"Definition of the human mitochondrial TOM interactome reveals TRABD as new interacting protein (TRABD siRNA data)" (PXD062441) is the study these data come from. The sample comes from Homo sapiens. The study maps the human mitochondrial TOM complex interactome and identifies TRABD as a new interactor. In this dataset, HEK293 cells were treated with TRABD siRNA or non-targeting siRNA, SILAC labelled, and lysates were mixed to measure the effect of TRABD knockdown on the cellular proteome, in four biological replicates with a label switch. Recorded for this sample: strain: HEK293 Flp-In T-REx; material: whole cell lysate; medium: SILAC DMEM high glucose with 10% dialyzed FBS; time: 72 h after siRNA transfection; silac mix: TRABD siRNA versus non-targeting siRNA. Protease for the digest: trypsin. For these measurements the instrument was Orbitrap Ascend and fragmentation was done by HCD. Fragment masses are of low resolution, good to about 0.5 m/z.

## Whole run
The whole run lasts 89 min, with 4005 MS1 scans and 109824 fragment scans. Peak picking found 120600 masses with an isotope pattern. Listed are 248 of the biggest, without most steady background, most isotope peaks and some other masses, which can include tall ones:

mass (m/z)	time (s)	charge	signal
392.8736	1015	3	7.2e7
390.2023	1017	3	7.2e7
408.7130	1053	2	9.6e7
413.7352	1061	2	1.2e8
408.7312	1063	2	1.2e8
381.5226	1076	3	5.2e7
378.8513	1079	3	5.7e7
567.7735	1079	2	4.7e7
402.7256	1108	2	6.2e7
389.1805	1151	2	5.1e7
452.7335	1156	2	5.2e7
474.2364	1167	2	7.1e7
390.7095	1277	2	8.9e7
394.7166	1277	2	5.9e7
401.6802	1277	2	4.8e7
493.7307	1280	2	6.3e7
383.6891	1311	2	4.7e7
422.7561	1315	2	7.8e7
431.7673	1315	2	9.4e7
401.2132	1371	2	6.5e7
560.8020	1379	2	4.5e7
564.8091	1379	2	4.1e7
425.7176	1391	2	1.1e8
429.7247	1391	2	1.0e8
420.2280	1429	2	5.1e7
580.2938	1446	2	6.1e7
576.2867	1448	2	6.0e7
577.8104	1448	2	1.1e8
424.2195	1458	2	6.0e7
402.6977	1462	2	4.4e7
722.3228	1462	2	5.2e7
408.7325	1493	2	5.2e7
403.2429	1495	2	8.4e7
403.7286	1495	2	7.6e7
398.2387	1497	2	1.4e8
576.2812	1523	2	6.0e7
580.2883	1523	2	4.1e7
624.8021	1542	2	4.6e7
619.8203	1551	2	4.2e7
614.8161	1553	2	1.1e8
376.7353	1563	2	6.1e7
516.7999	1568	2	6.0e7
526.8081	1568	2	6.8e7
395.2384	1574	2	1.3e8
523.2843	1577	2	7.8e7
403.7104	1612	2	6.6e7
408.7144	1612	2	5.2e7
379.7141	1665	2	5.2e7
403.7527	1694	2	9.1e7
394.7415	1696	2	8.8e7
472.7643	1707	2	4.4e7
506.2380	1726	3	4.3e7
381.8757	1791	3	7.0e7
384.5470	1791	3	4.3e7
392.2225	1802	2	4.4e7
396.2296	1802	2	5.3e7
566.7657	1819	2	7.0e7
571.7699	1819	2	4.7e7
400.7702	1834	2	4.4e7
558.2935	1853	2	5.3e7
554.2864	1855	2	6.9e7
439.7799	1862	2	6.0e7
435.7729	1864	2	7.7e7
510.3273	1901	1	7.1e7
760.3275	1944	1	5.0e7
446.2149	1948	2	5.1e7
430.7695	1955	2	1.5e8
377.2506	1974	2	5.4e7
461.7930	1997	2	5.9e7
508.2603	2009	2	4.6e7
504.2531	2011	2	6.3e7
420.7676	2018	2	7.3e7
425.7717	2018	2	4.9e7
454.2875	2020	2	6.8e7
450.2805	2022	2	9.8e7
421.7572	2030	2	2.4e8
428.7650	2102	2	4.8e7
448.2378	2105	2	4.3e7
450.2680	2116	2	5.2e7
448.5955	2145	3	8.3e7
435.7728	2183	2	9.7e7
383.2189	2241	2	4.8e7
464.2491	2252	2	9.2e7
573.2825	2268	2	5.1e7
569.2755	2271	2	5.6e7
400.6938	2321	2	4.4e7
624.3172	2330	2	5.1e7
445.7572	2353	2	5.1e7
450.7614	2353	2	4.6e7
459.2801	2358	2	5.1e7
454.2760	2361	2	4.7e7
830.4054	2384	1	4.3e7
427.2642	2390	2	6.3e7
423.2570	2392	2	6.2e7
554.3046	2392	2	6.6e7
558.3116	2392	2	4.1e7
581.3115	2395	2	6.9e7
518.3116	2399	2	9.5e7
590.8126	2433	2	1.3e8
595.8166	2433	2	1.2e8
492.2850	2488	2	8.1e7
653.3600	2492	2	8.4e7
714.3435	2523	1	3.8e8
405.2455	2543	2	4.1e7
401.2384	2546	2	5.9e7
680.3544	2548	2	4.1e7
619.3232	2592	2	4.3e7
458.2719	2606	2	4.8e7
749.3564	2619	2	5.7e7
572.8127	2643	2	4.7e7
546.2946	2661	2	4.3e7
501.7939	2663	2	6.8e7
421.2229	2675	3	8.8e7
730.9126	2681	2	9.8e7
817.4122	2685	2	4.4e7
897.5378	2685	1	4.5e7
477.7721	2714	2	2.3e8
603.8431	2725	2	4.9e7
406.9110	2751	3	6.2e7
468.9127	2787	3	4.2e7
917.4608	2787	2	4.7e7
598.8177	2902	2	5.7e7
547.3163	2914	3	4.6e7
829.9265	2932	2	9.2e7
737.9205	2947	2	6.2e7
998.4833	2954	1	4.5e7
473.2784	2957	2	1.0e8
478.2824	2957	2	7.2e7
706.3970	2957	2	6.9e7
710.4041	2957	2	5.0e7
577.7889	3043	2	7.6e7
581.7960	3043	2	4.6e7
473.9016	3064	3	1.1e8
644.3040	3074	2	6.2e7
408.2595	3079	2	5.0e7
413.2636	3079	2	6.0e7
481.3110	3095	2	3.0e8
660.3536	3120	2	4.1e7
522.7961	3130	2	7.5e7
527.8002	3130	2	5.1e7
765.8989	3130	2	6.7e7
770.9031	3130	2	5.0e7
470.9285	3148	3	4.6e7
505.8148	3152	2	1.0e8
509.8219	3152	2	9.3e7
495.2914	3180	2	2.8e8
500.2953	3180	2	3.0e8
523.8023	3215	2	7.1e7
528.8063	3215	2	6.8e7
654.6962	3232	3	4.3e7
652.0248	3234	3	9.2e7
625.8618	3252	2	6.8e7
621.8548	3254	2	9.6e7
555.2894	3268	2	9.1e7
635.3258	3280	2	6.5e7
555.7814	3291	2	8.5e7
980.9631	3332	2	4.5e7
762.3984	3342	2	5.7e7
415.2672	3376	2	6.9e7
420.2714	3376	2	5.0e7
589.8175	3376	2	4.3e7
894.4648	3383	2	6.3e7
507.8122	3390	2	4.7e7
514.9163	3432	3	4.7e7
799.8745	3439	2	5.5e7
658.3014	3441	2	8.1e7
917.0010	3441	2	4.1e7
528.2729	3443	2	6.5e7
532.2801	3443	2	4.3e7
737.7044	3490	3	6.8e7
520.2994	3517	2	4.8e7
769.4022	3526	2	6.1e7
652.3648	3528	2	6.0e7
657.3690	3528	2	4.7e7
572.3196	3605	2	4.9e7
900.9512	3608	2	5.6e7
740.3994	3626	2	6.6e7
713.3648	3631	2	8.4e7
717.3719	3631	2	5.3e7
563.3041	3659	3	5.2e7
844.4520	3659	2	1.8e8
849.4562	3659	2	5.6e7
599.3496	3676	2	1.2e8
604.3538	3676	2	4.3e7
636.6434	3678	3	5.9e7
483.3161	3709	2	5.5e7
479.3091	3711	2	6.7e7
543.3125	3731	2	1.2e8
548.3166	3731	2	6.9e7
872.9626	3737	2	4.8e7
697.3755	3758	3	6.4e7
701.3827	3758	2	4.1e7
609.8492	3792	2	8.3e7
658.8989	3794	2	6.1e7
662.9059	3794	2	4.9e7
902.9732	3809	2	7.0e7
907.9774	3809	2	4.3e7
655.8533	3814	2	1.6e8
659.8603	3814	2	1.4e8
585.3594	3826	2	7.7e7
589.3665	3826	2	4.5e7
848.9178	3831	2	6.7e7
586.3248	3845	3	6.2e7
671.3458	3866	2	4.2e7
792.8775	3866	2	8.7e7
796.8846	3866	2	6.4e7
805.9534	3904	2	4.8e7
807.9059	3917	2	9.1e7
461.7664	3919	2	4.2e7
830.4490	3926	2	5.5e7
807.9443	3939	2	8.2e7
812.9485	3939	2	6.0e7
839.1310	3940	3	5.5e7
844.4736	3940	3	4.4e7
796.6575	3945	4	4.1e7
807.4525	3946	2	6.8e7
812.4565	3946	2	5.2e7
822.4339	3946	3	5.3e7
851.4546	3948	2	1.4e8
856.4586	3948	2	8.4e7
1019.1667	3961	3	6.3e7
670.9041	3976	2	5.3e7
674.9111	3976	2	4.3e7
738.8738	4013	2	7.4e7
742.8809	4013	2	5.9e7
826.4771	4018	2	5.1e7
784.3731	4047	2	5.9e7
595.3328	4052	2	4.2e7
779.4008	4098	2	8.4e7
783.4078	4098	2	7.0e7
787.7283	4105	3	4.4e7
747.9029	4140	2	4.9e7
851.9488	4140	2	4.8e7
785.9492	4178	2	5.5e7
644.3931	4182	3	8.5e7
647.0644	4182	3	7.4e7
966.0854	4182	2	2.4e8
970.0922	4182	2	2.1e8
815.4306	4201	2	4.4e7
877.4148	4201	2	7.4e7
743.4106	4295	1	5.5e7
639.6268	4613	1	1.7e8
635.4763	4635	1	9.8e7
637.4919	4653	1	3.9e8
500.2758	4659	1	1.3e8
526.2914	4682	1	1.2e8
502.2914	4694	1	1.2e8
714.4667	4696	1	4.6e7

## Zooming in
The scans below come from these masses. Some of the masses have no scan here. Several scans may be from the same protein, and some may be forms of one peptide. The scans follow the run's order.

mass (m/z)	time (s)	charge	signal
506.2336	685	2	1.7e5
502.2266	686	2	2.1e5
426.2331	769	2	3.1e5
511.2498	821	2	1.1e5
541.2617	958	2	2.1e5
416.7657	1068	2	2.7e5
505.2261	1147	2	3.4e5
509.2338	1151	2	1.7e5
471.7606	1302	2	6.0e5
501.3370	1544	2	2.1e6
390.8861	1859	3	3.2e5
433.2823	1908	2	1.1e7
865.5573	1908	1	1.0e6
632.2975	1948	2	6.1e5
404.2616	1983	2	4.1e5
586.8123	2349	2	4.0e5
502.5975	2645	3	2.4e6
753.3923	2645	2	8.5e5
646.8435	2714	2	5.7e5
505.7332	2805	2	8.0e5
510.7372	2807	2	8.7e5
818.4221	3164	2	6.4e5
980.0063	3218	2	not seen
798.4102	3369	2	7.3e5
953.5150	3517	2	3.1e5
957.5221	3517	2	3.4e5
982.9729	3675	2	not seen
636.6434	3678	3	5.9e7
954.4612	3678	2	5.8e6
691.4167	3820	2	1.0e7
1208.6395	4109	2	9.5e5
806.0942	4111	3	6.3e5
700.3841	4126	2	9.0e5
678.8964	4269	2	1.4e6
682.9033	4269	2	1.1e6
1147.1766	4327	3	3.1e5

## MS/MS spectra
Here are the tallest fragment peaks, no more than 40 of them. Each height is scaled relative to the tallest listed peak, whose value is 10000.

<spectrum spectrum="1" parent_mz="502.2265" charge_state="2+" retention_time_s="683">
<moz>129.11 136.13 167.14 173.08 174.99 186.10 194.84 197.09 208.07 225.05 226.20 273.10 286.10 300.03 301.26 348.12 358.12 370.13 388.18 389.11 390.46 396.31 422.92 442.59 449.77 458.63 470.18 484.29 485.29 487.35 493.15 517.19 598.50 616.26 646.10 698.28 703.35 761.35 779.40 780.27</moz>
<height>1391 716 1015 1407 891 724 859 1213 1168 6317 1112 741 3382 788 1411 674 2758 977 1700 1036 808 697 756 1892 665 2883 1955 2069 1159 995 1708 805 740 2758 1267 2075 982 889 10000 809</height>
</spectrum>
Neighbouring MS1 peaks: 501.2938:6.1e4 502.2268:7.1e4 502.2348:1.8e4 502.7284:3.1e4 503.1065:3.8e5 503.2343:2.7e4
Annotation:
- y(3) +PGK, 301.26
- y(4) +G, 358.12
- y(5) +E, 487.35
- y(6) +E, 616.26
- y(7) +Y, 779.40
- y(7)++, 390.46
- y(8)++ +H, 458.63
- b(2) +SH, 225.05
- b(3) +Y, 388.18
- b(4) +E, 517.19
- b(5) +E, 646.10
- b(6) +G, 703.35
- y(1)-H2O, 129.11
- y(2)-H2O, 186.10
- y(5)-NH3, 470.18
- y(6)-H2O, 598.50
- y(7)-H2O, 761.35
- y(8)-H2O++, 449.77
- b(3)-H2O, 370.13
- a(2), 197.09
- prec-H2O++, 493.15
- Y immonium, 136.13
- y(7) 13C, 780.27
Top candidate: SHYEEGPGK
Probability correct: 99%

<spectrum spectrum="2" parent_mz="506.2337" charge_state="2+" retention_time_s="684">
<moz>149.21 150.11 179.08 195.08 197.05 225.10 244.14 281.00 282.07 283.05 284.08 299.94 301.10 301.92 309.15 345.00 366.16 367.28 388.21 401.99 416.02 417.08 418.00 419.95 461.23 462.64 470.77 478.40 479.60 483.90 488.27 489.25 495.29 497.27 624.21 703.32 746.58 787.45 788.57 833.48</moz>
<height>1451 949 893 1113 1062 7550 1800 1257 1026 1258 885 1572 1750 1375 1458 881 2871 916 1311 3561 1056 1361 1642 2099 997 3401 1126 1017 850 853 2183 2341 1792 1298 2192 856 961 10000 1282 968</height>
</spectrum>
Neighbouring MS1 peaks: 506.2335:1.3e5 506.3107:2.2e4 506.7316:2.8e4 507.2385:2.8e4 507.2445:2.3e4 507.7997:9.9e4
Compared with scan 1, this peptide measures about 8.01 Da heavier. Shared peaks include scan 1's b(2), b(3) and b(6). Moved by the same mass: that scan's y(3) to 309.15, y(4) to 366.16, y(5) to 495.29, y(6) to 624.21, y(7) to 787.45.
Annotation:
- y(3) +PGK[Label:13C(6)15N(2)], 309.15
- y(4) +G, 366.16
- y(5) +E, 495.29
- y(6) +E, 624.21
- y(7) +Y, 787.45
- y(8)++ +H, 462.64
- b(2) +SH, 225.10
- b(3) +Y, 388.21
- b(6) +EEG, 703.32
- y(2)-NH3, 195.08
- a(2), 197.05
- prec-H2O++, 497.27
- y(4) 13C, 367.28
- y(7) 13C, 788.57
Top candidate: SHYEEGPGK[Label:13C(6)15N(2)]
Probability correct: 99%

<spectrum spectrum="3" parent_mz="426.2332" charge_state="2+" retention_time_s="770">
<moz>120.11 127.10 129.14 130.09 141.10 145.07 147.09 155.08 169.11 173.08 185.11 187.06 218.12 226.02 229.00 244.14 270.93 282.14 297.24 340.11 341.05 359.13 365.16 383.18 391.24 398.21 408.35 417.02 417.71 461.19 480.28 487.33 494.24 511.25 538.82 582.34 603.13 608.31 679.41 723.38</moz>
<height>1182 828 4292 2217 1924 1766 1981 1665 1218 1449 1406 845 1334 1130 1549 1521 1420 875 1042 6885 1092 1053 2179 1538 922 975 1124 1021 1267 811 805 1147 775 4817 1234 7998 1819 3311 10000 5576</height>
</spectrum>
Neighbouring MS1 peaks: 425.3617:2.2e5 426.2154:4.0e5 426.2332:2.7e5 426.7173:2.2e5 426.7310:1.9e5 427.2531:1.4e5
Annotation:
- y(1) +R[Label:13C(6)15N(4)], 185.11
- y(2) +P, 282.14
- y(3) +T, 383.18
- y(4) +Q, 511.25
- y(5) +A, 582.34
- y(6) +P, 679.41
- y(6)++, 340.11
- b(2) +AT, 173.08
- y(3)-H2O, 365.16
- y(4)-NH3, 494.24
- b(2)-H2O, 155.08
- a(2), 145.07
Top candidate: ATPAQTPR[Label:13C(6)15N(4)]
Probability correct: 99%

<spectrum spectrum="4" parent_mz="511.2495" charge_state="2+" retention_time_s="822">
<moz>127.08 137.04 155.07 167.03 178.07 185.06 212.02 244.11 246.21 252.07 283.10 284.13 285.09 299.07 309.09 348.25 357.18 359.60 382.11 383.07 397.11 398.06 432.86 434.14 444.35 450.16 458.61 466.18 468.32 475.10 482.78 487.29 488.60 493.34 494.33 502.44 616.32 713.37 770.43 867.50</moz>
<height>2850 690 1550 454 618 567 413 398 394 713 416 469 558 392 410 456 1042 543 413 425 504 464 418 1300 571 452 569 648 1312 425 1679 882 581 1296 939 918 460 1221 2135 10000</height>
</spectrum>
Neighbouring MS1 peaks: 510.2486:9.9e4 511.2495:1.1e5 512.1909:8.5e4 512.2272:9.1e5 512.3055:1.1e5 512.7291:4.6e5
Annotation:
- y(1) +R[Label:13C(6)15N(4)], 185.06
- y(4) +SQS, 487.29
- y(5) +E, 616.32
- y(6) +P, 713.37
- y(6)++, 357.18
- y(7) +G, 770.43
- y(8) +P, 867.50
- y(8)++, 434.14
- y(9)++ +P, 482.78
- b(2) +GP, 155.07
- b(3) +P, 252.07
- b(4) +G, 309.09
- b(2)-H2O, 137.04
- a(2), 127.08
- prec-H2O++, 502.44
Top candidate: GPPGPESQSR[Label:13C(6)15N(4)]
Probability correct: 99%

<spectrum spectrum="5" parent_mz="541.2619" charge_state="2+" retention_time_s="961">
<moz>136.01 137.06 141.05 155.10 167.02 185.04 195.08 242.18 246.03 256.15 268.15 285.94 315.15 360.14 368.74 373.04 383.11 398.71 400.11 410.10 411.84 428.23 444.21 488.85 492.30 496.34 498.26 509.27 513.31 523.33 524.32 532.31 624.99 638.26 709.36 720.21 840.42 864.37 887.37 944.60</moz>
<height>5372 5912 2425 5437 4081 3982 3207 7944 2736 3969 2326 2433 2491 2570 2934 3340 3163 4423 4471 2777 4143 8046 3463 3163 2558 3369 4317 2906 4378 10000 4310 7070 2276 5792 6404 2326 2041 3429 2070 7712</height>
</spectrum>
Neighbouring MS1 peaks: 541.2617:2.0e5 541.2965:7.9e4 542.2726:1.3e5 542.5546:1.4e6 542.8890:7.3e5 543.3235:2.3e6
Annotation:
- y(1) +K[Label:13C(6)15N(2)], 155.10
- y(2) +S, 242.18
- y(3) +M, 373.04
- y(4) +A, 444.21
- y(8), 887.37
- y(9) +G, 944.60
- b(2) +HG, 195.08
- b(5) +SNI, 509.27
- b(6) +E, 638.26
- b(7) +A, 709.36
- b(8) +M, 840.42
- y(1)-H2O, 137.06
- b(5)-NH3, 492.30
- a(2), 167.02
- prec-H2O++, 532.31
Top candidate: HGSNIEAMSK[Label:13C(6)15N(2)]
Probability correct: 99%

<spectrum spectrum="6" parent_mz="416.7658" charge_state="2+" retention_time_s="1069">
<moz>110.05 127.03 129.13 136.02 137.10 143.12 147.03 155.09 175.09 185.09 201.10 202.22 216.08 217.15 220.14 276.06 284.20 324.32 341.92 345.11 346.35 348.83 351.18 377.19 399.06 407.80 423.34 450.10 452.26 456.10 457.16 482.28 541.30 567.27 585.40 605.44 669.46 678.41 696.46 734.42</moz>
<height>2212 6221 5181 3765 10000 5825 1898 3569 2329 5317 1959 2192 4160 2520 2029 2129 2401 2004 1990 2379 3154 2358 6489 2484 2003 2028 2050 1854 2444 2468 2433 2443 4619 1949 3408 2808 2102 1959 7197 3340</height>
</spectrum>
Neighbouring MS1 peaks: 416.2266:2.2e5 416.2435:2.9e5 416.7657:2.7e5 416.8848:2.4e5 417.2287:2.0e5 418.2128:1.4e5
Annotation:
- y(1) +K[Label:13C(6)15N(2)], 155.09
- y(3) +PV, 351.18
- y(4) +T, 452.26
- y(6) +PF, 696.46
- y(6)++, 348.83
- b(4), 482.28
- b(6) +PV, 678.41
- y(1)-H2O, 137.10
- b(2)-H2O, 216.08
- prec-H2O++, 407.80
Top candidate: K[Label:13C(6)15N(2)]PFTPVK[Label:13C(6)15N(2)]
Probability correct: 98%

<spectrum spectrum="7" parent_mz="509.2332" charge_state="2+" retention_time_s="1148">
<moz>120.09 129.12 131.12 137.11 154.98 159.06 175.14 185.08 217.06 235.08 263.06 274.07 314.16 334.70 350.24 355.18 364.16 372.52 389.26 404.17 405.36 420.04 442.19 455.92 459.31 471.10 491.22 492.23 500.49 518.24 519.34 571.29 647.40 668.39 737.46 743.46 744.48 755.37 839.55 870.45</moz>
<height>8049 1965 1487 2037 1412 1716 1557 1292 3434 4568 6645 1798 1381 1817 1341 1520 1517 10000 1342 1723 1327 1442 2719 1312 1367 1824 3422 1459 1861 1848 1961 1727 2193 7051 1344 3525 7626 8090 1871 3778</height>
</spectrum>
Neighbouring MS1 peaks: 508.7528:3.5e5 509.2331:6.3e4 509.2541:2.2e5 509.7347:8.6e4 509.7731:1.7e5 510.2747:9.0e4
Annotation:
- y(3) +AEK[Label:13C(6)15N(2)], 355.18
- y(4) +S, 442.19
- y(5) +E, 571.29
- y(6) +P, 668.39
- y(6)++, 334.70
- y(7) +S, 755.37
- y(8) +D, 870.45
- b(2) +FD, 263.06
- b(3) +S, 350.24
- y(1)-H2O, 137.11
- a(2), 235.08
- prec-H2O++, 500.49
Top candidate: FDSPESAEK[Label:13C(6)15N(2)]
Probability correct: 99%

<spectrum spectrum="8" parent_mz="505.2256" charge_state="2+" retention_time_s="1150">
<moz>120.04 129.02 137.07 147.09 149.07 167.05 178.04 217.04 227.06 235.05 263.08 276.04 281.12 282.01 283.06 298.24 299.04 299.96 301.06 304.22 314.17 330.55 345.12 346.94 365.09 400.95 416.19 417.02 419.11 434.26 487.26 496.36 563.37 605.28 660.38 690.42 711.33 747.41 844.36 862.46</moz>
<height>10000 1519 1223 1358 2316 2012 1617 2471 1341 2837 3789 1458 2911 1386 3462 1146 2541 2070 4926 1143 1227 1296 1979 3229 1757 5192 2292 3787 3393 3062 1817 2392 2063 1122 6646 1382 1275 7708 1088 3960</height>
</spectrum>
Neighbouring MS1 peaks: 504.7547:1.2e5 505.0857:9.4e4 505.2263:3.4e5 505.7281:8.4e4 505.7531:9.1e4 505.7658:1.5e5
Against scan 7, this peptide measures about 8.02 Da lighter. Recurring here: scan 7's b(2). Shifted by that mass: that scan's y(4) to 434.26, y(5) to 563.37, y(6) to 660.38, y(7) to 747.41, y(8) to 862.46.
Annotation:
- y(1) +K, 147.09
- y(4) +SAE, 434.26
- y(5) +E, 563.37
- y(6) +P, 660.38
- y(7) +S, 747.41
- y(8) +D, 862.46
- b(2) +FD, 263.08
- a(2), 235.05
- prec-H2O++, 496.36
Top candidate: FDSPESAEK
Probability correct: 99%

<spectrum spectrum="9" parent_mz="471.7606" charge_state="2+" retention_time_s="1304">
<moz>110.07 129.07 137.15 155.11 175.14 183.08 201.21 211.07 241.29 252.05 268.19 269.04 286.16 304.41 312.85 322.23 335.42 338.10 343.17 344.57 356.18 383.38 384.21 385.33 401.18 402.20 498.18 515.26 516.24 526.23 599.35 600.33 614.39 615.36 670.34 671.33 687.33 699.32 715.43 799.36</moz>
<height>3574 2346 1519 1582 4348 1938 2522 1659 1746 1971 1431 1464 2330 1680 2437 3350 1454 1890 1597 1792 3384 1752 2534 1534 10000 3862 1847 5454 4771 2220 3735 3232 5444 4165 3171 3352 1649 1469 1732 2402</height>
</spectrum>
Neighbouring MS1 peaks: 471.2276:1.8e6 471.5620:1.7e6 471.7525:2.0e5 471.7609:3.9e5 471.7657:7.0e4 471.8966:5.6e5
Annotation:
- y(1) +K[Label:13C(6)15N(2)], 155.11
- y(3) +MG, 343.17
- y(6) +AVT, 614.39
- y(7) +T, 715.43
- y(1)-H2O, 137.15
- y(5)-NH3, 526.23
- b(2)-NH3, 211.07
Top candidate: VQTAVTMGK[Label:13C(6)15N(2)]
Probability correct: 40%
Close rivals: something else (confidence 60%)

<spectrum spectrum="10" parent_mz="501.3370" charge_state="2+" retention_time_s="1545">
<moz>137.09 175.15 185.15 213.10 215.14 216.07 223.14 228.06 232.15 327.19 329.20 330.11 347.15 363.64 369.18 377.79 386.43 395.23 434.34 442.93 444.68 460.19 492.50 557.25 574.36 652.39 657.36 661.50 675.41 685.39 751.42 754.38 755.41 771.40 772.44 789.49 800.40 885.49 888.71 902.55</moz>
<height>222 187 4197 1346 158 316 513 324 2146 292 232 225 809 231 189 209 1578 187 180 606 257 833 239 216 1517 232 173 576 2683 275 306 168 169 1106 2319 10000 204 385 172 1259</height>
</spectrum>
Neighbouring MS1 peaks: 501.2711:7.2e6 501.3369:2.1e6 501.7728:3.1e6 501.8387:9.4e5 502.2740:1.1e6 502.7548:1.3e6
Annotation:
- y(6), 661.50
- y(7) +Q, 789.49
- y(8)++ +V, 444.68
- b(2) +LV, 213.10
- y(1)-H2O, 137.09
- y(7)-H2O, 771.40
- y(7)-NH3, 772.44
- a(2), 185.15
- y(3)-H2O or y(7)-H2O++, 386.43
- prec-H2O++, 492.50
Top candidate: LVQGSILK[Label:13C(6)15N(2)]K[Label:13C(6)15N(2)]
Probability correct: 50%
Close rivals: something else (confidence 50%)

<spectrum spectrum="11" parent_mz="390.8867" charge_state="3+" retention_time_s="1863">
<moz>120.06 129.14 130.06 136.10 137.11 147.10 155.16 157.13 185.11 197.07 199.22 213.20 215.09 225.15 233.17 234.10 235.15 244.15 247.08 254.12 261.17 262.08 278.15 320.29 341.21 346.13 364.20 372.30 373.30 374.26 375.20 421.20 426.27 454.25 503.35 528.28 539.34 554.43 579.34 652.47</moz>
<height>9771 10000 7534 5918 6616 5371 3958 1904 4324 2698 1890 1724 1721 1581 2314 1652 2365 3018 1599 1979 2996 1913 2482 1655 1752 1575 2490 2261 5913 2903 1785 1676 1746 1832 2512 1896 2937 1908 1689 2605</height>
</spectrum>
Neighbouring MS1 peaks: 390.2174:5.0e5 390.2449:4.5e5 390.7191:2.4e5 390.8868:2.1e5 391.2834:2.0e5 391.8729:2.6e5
Annotation:
- y(1) +R[Label:13C(6)15N(4)], 185.11
- y(4) +GSP, 426.27
- y(9)++, 528.28
- b(5), 579.34
- b(6)++ +R[Label:13C(6)15N(4)], 373.30
- a(2), 254.12
- a(3), 341.21
Top candidate: DR[Label:13C(6)15N(4)]SPIR[Label:13C(6)15N(4)]GSPR[Label:13C(6)15N(4)]
Probability correct: 95%

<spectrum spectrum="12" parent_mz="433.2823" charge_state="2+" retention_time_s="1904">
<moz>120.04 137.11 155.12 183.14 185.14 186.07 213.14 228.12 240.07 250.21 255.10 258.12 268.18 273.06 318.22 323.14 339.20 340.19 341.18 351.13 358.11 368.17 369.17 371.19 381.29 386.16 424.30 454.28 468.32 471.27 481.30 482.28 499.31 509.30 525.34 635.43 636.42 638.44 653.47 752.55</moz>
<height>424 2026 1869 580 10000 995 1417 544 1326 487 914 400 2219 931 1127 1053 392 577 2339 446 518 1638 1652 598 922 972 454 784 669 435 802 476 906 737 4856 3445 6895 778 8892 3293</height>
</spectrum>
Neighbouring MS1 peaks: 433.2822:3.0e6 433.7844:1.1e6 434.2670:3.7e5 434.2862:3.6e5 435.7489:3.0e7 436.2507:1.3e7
Annotation:
- y(1) +K[Label:13C(6)15N(2)], 155.12
- y(2) +L, 268.18
- y(3) +I, 381.29
- y(5) +GS, 525.34
- y(6) +Q, 653.47
- y(7) +V, 752.55
- b(2) +LV, 213.14
- b(3) +Q, 341.18
- y(1)-H2O, 137.11
- y(2)-H2O, 250.21
- y(6)-NH3, 636.42
- y(6)-H2O++, 318.22
- b(3)-H2O, 323.14
- a(2), 185.14
- prec-H2O++, 424.30
Top candidate: LVQGSILK[Label:13C(6)15N(2)]
Probability correct: 99%

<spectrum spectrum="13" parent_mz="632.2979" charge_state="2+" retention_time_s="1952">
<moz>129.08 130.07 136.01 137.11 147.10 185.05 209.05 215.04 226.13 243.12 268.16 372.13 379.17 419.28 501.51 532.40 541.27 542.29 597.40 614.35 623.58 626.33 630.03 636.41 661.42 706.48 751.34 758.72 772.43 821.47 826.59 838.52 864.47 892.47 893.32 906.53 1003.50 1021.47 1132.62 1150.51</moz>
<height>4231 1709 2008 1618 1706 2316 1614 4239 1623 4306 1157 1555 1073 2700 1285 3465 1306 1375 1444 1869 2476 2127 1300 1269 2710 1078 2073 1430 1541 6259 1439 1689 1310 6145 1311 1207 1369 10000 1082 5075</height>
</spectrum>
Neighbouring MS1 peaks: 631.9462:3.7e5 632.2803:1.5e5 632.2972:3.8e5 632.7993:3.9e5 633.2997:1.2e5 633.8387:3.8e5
Annotation:
- y(1) +R[Label:13C(6)15N(4)], 185.05
- y(3) +YA, 419.28
- y(4) +I, 532.40
- y(5) +E, 661.42
- y(6) +C[Carbamidomethyl], 821.47
- y(7) +A, 892.47
- y(8) +E, 1021.47
- y(9) +E, 1150.51
- b(2) +IE, 243.12
- b(3) +E, 372.13
- y(8)-H2O, 1003.50
- y(9)-H2O, 1132.62
- b(2)-NH3, 226.13
- a(2), 215.04
- prec-H2O++, 623.58
- Y immonium, 136.01
- y(7) 13C, 893.32
Top candidate: IEEAC[Carbamidomethyl]EIYAR[Label:13C(6)15N(4)]
Probability correct: 99%

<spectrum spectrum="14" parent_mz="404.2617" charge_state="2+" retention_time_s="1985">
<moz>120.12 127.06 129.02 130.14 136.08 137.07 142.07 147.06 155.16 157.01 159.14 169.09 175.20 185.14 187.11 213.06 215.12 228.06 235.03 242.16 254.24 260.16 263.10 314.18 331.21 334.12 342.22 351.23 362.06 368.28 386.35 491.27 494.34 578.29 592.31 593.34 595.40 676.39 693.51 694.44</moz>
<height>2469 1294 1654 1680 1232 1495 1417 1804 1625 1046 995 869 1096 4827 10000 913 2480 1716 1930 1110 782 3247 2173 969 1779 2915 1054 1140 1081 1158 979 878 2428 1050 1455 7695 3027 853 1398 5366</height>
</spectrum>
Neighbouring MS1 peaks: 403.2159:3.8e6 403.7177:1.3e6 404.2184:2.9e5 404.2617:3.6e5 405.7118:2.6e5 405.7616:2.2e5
Annotation:
- y(1) +K[Label:13C(6)15N(2)], 155.16
- y(2) +V, 254.24
- y(3) +N, 368.28
- y(5) +NL, 595.40
- y(6) +V, 694.44
- b(2) +LV, 213.06
- y(1)-H2O, 137.07
- y(3)-NH3, 351.23
- a(2), 185.14
Top candidate: LVNLNVK[Label:13C(6)15N(2)]
Probability correct: 99%

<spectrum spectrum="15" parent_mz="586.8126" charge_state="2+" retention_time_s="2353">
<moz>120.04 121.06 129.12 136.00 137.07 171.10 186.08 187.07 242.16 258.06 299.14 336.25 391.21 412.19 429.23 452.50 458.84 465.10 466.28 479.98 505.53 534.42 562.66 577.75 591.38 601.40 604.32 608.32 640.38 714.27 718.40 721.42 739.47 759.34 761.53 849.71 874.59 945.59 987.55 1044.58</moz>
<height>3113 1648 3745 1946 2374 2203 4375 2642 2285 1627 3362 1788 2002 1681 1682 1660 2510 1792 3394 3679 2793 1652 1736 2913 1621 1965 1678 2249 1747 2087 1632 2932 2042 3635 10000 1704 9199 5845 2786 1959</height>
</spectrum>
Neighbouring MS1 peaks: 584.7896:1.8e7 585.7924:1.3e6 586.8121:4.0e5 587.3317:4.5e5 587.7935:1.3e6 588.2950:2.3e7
Annotation:
- y(5), 601.40
- y(6) +C[Carbamidomethyl], 761.53
- y(7) +I, 874.59
- y(8) +I, 987.55
- y(9) +G, 1044.58
- b(1) +[Carbamidomethyl]-A, 129.12
- b(2) +G, 186.08
- b(3) +I, 299.14
- b(4) +I, 412.19
- prec-H2O++, 577.75
Top candidate: [Carbamidomethyl]-AGIIC[Carbamidomethyl]QLNAR
Probability correct: 85%
Close rivals: something else (confidence 15%)

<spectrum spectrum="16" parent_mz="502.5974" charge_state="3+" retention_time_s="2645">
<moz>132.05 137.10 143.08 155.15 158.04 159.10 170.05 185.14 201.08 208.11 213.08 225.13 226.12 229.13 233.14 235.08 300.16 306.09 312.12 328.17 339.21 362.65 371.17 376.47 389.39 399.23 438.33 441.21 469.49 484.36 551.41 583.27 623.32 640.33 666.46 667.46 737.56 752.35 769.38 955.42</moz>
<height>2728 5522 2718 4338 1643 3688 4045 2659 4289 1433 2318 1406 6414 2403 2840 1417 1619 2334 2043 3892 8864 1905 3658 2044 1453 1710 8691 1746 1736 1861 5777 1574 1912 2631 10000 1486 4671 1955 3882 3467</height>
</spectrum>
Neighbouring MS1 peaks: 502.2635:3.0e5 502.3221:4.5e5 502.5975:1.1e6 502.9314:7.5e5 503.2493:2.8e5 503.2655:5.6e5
Annotation:
- y(1) +K[Label:13C(6)15N(2)], 155.15
- y(2) +A, 226.12
- y(3) +L, 339.21
- y(4) +V, 438.33
- y(5) +L, 551.41
- y(6) +D, 666.46
- y(7) +A, 737.56
- b(5), 640.33
- b(6) +E, 769.38
- b(8) +AD, 955.42
- y(1)-H2O, 137.10
- y(2)-H2O, 208.11
- b(5)-NH3, 623.32
- b(6)-NH3, 752.35
- W immonium, 159.10
- y(6) 13C, 667.46
Top candidate: WK[Label:13C(6)15N(2)]DSDEADLVLAK[Label:13C(6)15N(2)]
Probability correct: 99%

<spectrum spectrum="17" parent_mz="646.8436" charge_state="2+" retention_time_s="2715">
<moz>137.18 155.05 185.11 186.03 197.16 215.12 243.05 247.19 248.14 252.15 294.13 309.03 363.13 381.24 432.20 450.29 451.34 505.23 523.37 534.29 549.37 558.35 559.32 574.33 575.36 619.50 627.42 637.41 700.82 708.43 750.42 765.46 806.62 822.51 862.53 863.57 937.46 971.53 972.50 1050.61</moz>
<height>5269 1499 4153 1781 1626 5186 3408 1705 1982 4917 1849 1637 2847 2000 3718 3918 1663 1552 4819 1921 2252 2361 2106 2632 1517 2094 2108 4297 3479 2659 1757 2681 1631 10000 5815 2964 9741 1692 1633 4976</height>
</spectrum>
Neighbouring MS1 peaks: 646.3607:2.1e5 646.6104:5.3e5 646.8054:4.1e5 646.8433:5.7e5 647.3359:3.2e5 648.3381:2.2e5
Annotation:
- y(1) +R[Label:13C(6)15N(4)], 185.11
- y(4) +PLQ, 523.37
- y(5) +N, 637.41
- y(6) +A, 708.43
- y(7) +G, 765.46
- y(8) +G, 822.51
- y(9) +D, 937.46
- y(10) +L, 1050.61
- b(2) +EL, 243.05
- a(2), 215.12
Top candidate: ELLDGGANPLQR[Label:13C(6)15N(4)]
Probability correct: 99%

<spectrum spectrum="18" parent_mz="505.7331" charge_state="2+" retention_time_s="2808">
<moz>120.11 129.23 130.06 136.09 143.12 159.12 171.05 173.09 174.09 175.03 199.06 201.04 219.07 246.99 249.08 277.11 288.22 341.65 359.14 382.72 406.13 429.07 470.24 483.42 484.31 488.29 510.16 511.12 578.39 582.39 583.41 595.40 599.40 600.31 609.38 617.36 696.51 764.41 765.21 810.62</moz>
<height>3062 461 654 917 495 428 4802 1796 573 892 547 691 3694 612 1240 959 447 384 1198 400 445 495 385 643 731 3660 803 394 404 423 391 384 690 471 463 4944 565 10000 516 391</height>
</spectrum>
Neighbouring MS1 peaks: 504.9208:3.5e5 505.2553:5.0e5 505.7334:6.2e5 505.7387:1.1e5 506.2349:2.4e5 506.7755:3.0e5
Annotation:
- y(1) +R, 175.03
- y(2) +L, 288.22
- y(3) +A, 359.14
- y(4) +E, 488.29
- y(5) +E, 617.36
- y(6) +F, 764.41
- y(6)++, 382.72
- b(2) +DM, 246.99
- y(4)-H2O, 470.24
- y(5)-H2O, 599.40
- a(2), 219.07
- F immonium, 120.11
Top candidate: DMFEEALR
Probability correct: 99%

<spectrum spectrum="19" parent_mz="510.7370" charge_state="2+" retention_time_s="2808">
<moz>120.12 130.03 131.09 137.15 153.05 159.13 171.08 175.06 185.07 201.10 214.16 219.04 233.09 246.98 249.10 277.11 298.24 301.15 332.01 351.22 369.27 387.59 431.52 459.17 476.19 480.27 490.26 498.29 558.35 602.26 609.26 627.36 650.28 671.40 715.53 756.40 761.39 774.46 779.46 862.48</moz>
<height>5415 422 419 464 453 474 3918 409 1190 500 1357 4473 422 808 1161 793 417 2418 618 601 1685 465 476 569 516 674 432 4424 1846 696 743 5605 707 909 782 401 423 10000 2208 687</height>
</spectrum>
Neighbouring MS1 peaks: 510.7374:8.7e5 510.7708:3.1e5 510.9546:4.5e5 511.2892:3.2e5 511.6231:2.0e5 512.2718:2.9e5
Relative to scan 18, this peptide measures about 10.01 Da heavier. The peaks in common include that scan's b(2). Moved by the same mass: that scan's y(1) to 185.07, y(2) to 298.24, y(3) to 369.27, y(4) to 498.29, y(5) to 627.36.
Annotation:
- y(1) +R[Label:13C(6)15N(4)], 185.07
- y(2) +L, 298.24
- y(3) +A, 369.27
- y(4) +E, 498.29
- y(5) +E, 627.36
- y(6) +F, 774.46
- b(2) +DM, 246.98
- y(3)-H2O, 351.22
- y(4)-H2O, 480.27
- y(5)-H2O, 609.26
- y(6)-H2O, 756.40
- a(2), 219.04
- F immonium, 120.12
Top candidate: DMFEEALR[Label:13C(6)15N(4)]
Probability correct: 99%

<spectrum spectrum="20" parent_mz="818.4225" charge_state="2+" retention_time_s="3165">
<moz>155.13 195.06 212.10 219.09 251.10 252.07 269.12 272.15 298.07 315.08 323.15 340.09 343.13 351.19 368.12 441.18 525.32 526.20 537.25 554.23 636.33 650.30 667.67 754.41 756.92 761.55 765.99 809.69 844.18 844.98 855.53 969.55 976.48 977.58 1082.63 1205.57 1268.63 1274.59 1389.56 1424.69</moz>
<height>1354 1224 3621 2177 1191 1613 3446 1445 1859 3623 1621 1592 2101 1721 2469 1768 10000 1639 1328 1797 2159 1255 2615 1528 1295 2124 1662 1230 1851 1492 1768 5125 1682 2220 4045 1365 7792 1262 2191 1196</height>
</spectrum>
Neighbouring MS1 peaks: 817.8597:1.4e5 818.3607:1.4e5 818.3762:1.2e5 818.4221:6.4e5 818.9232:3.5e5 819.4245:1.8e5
Annotation:
- y(1) +K[Label:13C(6)15N(2)], 155.13
- y(2) +C[Carbamidomethyl], 315.08
- y(4) +PL, 525.32
- y(6) +TQ, 754.41
- y(7) +T, 855.53
- y(8) +N, 969.55
- y(9) +L, 1082.63
- y(10) +W, 1268.63
- y(12) +GV, 1424.69
- y(13)++ +P, 761.55
- b(2) +NP, 212.10
- b(3) +G, 269.12
- b(4) +V, 368.12
- b(5) +W, 554.23
- y(2)-NH3, 298.07
- y(5)-NH3, 636.33
- b(2)-NH3, 195.06
- b(3)-H2O, 251.10
- b(3)-NH3, 252.07
- b(4)-NH3, 351.19
- b(5)-NH3, 537.25
- b(6)-NH3, 650.30
- a(4), 340.09
- prec-H2O++, 809.69
Top candidate: NPGVWLNTTQPLC[Carbamidomethyl]K[Label:13C(6)15N(2)]
Probability correct: 99%

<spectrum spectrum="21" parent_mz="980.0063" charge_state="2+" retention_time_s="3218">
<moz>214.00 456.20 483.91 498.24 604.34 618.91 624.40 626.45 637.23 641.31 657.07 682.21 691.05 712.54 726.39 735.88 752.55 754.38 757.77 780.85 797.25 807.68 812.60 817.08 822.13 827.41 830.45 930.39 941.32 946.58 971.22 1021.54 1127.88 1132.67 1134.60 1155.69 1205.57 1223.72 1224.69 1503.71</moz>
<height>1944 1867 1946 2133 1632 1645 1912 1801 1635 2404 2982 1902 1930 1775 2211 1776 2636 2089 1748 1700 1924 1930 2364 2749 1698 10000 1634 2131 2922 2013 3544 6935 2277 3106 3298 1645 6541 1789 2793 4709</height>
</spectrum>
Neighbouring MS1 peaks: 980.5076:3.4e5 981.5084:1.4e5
Annotation:
- y(8), 827.41
- y(10) +GH, 1021.54
- y(11) +L, 1134.60
- y(12) +A, 1205.57
- y(16), 1503.71
- y(16)++, 752.55
- y(17)++ +E, 817.08
- y(19)++ +NI, 930.39
- b(2) +VN, 214.00
- b(4) +IE, 456.20
- b(7) +GGA, 641.31
- b(8) +I, 754.38
- b(12), 1132.67
- b(16)++, 735.88
- b(7)-NH3, 624.40
- a(8), 726.39
- prec-H2O++, 971.22
Top candidate: VNIEGGAIALGHPLGASGC[Carbamidomethyl]R[Label:13C(6)15N(4)]
Probability correct: 99%

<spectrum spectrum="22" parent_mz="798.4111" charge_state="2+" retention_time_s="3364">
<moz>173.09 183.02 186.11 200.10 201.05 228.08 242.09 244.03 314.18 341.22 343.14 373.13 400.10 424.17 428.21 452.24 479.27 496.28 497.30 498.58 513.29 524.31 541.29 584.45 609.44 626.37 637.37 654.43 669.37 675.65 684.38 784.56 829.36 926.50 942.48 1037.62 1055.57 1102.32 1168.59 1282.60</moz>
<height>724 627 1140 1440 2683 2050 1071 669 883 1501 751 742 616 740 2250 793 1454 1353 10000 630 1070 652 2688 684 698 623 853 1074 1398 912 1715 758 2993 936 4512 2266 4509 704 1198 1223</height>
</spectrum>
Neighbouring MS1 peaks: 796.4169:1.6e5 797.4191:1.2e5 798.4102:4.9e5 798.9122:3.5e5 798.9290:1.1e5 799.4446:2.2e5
Annotation:
- y(2) +SK[Label:13C(6)15N(2)], 242.09
- y(3) +T, 343.14
- y(5) +PG, 497.30
- y(7) +GD, 669.37
- y(8) +C[Carbamidomethyl], 829.36
- y(9) +L, 942.48
- y(10) +L, 1055.57
- y(11) +I, 1168.59
- y(12) +N, 1282.60
- b(2) +AE, 201.05
- b(3) +I, 314.18
- b(4) +N, 428.21
- b(5) +I, 541.29
- b(6) +L, 654.43
- y(5)-H2O, 479.27
- y(10)-H2O, 1037.62
- b(2)-H2O, 183.02
- b(5)-NH3, 524.31
- b(6)-NH3, 637.37
- a(2), 173.09
- a(5), 513.29
- a(6), 626.37
Top candidate: AEINILLC[Carbamidomethyl]GDPGTSK[Label:13C(6)15N(2)]
Probability correct: 99%

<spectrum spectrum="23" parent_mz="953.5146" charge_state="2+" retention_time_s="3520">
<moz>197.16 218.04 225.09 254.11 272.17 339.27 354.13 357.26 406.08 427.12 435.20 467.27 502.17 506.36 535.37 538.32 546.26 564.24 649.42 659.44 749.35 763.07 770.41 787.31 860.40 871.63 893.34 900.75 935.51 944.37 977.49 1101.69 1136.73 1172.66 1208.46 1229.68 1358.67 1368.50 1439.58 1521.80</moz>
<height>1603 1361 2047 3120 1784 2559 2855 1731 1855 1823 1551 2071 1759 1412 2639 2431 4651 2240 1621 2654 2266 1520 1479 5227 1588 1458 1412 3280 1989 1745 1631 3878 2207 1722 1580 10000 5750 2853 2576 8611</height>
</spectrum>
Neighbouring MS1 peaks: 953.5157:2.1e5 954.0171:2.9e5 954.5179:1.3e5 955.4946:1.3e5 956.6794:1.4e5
Annotation:
- y(2) +AK, 218.04
- y(5) +NTI, 546.26
- y(6) +L, 659.44
- y(8) +IQ, 900.75
- y(10) +SN, 1101.69
- y(11) +A, 1172.66
- y(12) +G, 1229.68
- y(13) +E, 1358.67
- y(14) +Y, 1521.80
- b(3) +IGT, 272.17
- y(7)-NH3, 770.41
- b(3)-H2O, 254.11
- a(4), 357.26
- a(6), 649.42
- y(7) or b(8)-H2O, 787.31
- prec-H2O++, 944.37
Top candidate: IGTIYEGASNIQLNTIAK
Probability correct: 99%

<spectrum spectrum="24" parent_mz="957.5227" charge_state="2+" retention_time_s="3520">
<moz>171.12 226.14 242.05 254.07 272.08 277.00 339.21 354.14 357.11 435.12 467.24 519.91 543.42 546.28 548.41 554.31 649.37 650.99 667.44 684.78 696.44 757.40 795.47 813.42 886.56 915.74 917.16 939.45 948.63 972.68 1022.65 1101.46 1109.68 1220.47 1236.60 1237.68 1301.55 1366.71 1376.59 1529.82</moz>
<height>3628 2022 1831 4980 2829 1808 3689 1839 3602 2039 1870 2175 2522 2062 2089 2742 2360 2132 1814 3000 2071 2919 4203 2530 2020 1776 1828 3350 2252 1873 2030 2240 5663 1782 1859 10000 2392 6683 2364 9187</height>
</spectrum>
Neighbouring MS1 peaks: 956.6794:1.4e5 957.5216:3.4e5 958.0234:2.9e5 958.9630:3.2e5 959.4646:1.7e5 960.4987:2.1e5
Compared with scan 23, the neutral mass is about 8.02 Da heavier. Shared peaks include that scan's b(3). Shifted by that mass: scan 23's y(2) to 226.14, y(5) to 554.31, y(6) to 667.44, y(10) to 1109.68, y(12) to 1237.68.
Annotation:
- y(2) +AK[Label:13C(6)15N(2)], 226.14
- y(3) +I, 339.21
- y(5) +NT, 554.31
- y(6) +L, 667.44
- y(7) +Q, 795.47
- y(9) +NI, 1022.65
- y(10) +S, 1109.68
- y(12) +GA, 1237.68
- y(13) +E, 1366.71
- y(14) +Y, 1529.82
- b(2) +IG, 171.12
- b(3) +T, 272.08
- b(5) +IY, 548.41
- y(10)-H2O++, 546.28
- b(3)-H2O, 254.07
- b(11)-H2O, 1101.46
- a(6) or y(6)-H2O, 649.37
- prec-H2O++, 948.63
Top candidate: IGTIYEGASNIQLNTIAK[Label:13C(6)15N(2)]
Probability correct: 99%

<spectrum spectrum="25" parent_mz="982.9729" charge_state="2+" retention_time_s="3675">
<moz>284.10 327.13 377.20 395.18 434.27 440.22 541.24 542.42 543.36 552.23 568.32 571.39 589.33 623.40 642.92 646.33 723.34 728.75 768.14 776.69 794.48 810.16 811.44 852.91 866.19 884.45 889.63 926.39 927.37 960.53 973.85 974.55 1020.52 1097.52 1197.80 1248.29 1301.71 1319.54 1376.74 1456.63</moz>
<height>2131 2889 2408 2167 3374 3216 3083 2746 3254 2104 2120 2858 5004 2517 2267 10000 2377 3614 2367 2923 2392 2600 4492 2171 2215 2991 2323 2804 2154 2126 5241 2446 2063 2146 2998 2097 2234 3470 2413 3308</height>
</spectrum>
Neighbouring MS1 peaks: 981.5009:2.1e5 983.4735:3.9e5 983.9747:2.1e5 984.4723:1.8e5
Annotation: nothing assigned
Top candidate: unknown

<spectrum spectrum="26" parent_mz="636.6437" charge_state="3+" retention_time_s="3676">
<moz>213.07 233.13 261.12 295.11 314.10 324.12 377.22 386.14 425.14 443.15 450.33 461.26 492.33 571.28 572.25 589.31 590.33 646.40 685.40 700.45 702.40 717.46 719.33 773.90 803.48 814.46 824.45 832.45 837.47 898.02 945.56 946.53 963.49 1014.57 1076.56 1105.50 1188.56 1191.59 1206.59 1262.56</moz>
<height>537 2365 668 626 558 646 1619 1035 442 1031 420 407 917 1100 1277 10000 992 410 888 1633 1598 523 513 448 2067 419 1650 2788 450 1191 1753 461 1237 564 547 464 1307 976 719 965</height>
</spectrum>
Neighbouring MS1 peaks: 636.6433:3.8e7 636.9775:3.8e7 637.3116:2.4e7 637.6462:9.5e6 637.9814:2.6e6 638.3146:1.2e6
Annotation:
- y(3) +TEK, 377.22
- y(4) +D, 492.33
- y(5) +P, 589.31
- y(5)++, 295.11
- y(6) +L, 702.40
- y(7) +T, 803.48
- y(8) +C[Carbamidomethyl], 963.49
- y(9) +I, 1076.56
- y(10) +D, 1191.59
- y(11) +A, 1262.56
- y(12)++ +H, 700.45
- y(13)++ +F, 773.90
- y(14)++ +T, 824.45
- y(15)++ +F, 898.02
- b(2) +LF, 261.12
- b(5) +TFH, 646.40
- b(6) +A, 717.46
- b(7) +D, 832.45
- b(8) +I, 945.56
- b(9) +C[Carbamidomethyl], 1105.50
- b(10) +T, 1206.59
- y(5)-H2O, 571.28
- y(5)-NH3, 572.25
- y(6)-NH3, 685.40
- b(7)-H2O, 814.46
- b(10)-H2O, 1188.56
- a(2), 233.13
- y(5) 13C, 590.33
- b(8) 13C, 946.53
Top candidate: LFTFHADIC[Carbamidomethyl]TLPDTEK
Probability correct: 99%

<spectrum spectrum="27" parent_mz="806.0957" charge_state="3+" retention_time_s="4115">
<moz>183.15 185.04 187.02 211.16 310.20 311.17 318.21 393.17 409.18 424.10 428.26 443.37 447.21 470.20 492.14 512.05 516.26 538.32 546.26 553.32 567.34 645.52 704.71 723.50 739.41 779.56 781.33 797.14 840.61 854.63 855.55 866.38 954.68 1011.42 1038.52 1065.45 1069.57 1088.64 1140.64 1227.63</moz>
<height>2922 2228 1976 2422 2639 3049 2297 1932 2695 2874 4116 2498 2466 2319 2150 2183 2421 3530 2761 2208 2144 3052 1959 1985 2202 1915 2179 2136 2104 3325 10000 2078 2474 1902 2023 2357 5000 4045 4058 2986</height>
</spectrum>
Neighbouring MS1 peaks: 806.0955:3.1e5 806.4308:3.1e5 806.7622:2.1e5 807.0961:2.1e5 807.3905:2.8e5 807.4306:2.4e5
Annotation:
- y(2) +YK[Label:13C(6)15N(2)], 318.21
- y(3) +E, 447.21
- y(4) +V, 546.26
- y(5) +V, 645.52
- y(7) +PL, 855.55
- y(7)++, 428.26
- y(8) +V, 954.68
- y(9) +D, 1069.57
- y(10) +A, 1140.64
- y(11) +S, 1227.63
- y(13)++ +SM, 723.50
- b(5), 470.20
- b(16)++, 781.33
- b(8)-H2O, 739.41
Top candidate: ATPLSSTVTLSMSADVPLVVEYK[Label:13C(6)15N(2)]
Probability correct: 99%

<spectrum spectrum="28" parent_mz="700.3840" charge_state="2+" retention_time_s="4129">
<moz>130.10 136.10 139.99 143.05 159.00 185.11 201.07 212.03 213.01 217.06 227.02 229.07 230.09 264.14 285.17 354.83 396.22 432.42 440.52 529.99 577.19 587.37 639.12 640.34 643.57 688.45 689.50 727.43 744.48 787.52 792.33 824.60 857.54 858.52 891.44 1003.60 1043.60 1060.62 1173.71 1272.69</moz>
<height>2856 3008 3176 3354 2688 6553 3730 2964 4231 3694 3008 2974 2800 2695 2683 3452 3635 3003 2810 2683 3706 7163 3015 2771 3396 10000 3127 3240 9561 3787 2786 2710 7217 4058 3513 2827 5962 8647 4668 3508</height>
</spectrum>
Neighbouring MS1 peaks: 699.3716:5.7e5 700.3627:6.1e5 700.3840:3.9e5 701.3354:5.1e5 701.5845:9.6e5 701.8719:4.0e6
Annotation:
- y(1) +R[Label:13C(6)15N(4)], 185.11
- y(5), 643.57
- y(6) +T, 744.48
- y(7) +L, 857.54
- y(8) +W, 1043.60
- b(2) +LD, 229.07
- a(2), 201.07
- W immonium, 159.00
Top candidate: LDQWLTTMLLR[Label:13C(6)15N(4)]
Probability correct: 99%

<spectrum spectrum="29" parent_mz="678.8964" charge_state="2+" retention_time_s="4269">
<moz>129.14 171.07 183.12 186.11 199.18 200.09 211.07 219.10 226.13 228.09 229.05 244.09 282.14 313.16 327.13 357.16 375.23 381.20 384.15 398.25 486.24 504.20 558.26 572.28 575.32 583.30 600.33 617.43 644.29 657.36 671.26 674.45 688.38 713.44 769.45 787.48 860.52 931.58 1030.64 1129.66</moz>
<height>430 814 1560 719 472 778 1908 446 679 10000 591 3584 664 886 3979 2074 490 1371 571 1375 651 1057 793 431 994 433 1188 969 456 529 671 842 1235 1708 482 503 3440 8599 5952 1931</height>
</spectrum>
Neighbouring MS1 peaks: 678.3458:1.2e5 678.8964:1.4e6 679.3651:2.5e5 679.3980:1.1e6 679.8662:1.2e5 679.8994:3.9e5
Annotation:
- y(2) +PK, 244.09
- y(3) +L, 357.16
- y(4) +E, 486.24
- y(5) +N, 600.33
- y(6) +L, 713.44
- y(7) +F, 860.52
- y(8) +A, 931.58
- y(9) +V, 1030.64
- y(10) +V, 1129.66
- b(2) +LN, 228.09
- b(3) +V, 327.13
- b(6) +VAF, 644.29
- y(1)-H2O, 129.14
- y(2)-H2O, 226.13
- y(5)-NH3, 583.30
- b(2)-NH3, 211.07
- a(2), 200.09
- a(4), 398.25
Top candidate: LNVVAFLNELPK
Probability correct: 99%

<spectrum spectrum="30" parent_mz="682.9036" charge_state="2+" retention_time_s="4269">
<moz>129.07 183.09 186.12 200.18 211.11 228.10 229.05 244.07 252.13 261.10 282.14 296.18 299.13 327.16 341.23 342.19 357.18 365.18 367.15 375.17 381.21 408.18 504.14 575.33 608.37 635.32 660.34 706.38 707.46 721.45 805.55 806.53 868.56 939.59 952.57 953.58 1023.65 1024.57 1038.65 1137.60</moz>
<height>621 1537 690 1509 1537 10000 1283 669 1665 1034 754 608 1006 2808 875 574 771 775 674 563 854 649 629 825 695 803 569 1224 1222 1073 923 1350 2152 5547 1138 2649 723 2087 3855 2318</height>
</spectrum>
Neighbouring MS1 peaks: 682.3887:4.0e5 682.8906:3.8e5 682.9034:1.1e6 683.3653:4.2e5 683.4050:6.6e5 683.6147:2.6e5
Against scan 29, the neutral mass is about 8.01 Da heavier. Shared peaks include that scan's b(2) and b(3). Moved by the same mass: that scan's y(2) to 252.13, y(3) to 365.18, y(5) to 608.37, y(6) to 721.45, y(7) to 868.56.
Annotation:
- y(2) +PK[Label:13C(6)15N(2)], 252.13
- y(3) +L, 365.18
- y(5) +NE, 608.37
- y(6) +L, 721.45
- y(7) +F, 868.56
- y(8) +A, 939.59
- y(9) +V, 1038.65
- y(10) +V, 1137.60
- b(2) +LN, 228.10
- b(3) +V, 327.16
- b(2)-NH3, 211.11
- b(4)-H2O, 408.18
- a(2), 200.18
- a(3), 299.13
Top candidate: LNVVAFLNELPK[Label:13C(6)15N(2)]
Probability correct: 99%

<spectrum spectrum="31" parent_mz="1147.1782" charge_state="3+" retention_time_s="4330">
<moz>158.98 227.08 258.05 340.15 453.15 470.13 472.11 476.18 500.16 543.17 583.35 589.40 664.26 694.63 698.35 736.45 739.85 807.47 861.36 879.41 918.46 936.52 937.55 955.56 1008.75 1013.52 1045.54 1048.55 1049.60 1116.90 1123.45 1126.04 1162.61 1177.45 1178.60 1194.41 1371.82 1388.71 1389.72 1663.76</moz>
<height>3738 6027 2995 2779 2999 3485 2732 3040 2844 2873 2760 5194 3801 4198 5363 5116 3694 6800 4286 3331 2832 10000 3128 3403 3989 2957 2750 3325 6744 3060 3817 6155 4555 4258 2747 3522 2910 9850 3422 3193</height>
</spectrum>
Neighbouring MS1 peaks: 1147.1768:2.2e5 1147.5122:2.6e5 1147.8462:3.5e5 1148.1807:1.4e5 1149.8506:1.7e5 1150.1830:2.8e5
Annotation: nothing assigned
Top candidate: no peptide assigned

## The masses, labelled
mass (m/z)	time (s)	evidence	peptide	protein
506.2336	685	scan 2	SHYEEGPGK[Label:13C(6)15N(2)]	COX7C
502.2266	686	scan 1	SHYEEGPGK	COX7C
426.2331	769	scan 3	ATPAQTPR[Label:13C(6)15N(4)]	MCM4
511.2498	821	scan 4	GPPGPESQSR[Label:13C(6)15N(4)]	NCOA5
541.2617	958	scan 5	HGSNIEAMSK[Label:13C(6)15N(2)]	ACAT2
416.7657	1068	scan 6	K[Label:13C(6)15N(2)]PFTPVK[Label:13C(6)15N(2)]	FARSA
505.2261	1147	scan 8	FDSPESAEK	MYEF2
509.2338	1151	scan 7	FDSPESAEK[Label:13C(6)15N(2)]	MYEF2
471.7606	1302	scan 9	VQTAVTMGK[Label:13C(6)15N(2)] (only a guess)	CHMP1B, if the peptide is right
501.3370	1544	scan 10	LVQGSILK[Label:13C(6)15N(2)]K[Label:13C(6)15N(2)] (only a guess)	PCNA, if the peptide is right
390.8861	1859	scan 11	DR[Label:13C(6)15N(4)]SPIR[Label:13C(6)15N(4)]GSPR[Label:13C(6)15N(4)]	NCOA5
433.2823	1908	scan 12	LVQGSILK[Label:13C(6)15N(2)]	PCNA
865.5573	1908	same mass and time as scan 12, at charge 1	LVQGSILK[Label:13C(6)15N(2)]	PCNA
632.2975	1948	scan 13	IEEAC[Carbamidomethyl]EIYAR[Label:13C(6)15N(4)]	NAPA
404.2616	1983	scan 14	LVNLNVK[Label:13C(6)15N(2)]	PTBP2
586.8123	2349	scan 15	[Carbamidomethyl]-AGIIC[Carbamidomethyl]QLNAR	MCM4
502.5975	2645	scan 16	WK[Label:13C(6)15N(2)]DSDEADLVLAK[Label:13C(6)15N(2)]	CBX3
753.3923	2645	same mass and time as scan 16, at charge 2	WK[Label:13C(6)15N(2)]DSDEADLVLAK[Label:13C(6)15N(2)]	CBX3
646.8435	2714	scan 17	ELLDGGANPLQR[Label:13C(6)15N(4)]	CLPB
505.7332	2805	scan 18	DMFEEALR	MCM4
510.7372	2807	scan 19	DMFEEALR[Label:13C(6)15N(4)]	MCM4
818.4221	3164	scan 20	NPGVWLNTTQPLC[Carbamidomethyl]K[Label:13C(6)15N(2)]	MBD3
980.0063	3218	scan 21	VNIEGGAIALGHPLGASGC[Carbamidomethyl]R[Label:13C(6)15N(4)]	ACAT2
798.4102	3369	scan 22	AEINILLC[Carbamidomethyl]GDPGTSK[Label:13C(6)15N(2)]	MCM4
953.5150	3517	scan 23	IGTIYEGASNIQLNTIAK	ACADSB
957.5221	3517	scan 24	IGTIYEGASNIQLNTIAK[Label:13C(6)15N(2)]	ACADSB
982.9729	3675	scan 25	unassigned	-
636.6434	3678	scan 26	LFTFHADIC[Carbamidomethyl]TLPDTEK	ALB of Bos taurus, a contaminant
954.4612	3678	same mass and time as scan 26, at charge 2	LFTFHADIC[Carbamidomethyl]TLPDTEK	ALB of Bos taurus, a contaminant
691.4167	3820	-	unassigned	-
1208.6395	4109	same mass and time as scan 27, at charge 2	ATPLSSTVTLSMSADVPLVVEYK[Label:13C(6)15N(2)]	PCNA
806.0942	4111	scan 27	ATPLSSTVTLSMSADVPLVVEYK[Label:13C(6)15N(2)]	PCNA
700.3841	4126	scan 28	LDQWLTTMLLR[Label:13C(6)15N(4)]	NAPA (or a close relative)
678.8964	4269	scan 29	LNVVAFLNELPK	NXF1
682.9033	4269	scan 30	LNVVAFLNELPK[Label:13C(6)15N(2)]	NXF1
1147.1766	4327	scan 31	unassigned	-

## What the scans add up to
- Scans 3, 15, 18, 19 and 22: 4 peptides of DNA replication licensing factor MCM4 (MCM4, P33991). These scans cover residues 18-25, 502-516, 601-610 and 838-845 of its 863 residues.
- Scans 4 and 11: 2 peptides of Nuclear receptor coactivator 5 (NCOA5, Q9HCD5). These scans cover residues 27-36 and 156-165 of its 579 residues.
- Scans 5 and 21: 2 peptides of Acetyl-CoA acetyltransferase, cytosolic (ACAT2, Q9BWD1). These scans cover residues 224-233 and 342-361 of its 397 residues.
- Scans 12 and 27: 2 peptides of Proliferating cell nuclear antigen (PCNA, P12004). These scans cover residues 6-13 and 218-240 of its 261 residues. Scan 10 may belong here too.
- Scans 13 and 28: 2 peptides of Alpha-soluble NSF attachment protein (NAPA, P54920). These scans cover residues 38-47 and 272-282 of its 295 residues. 1 of the peptides could also come from a close relative.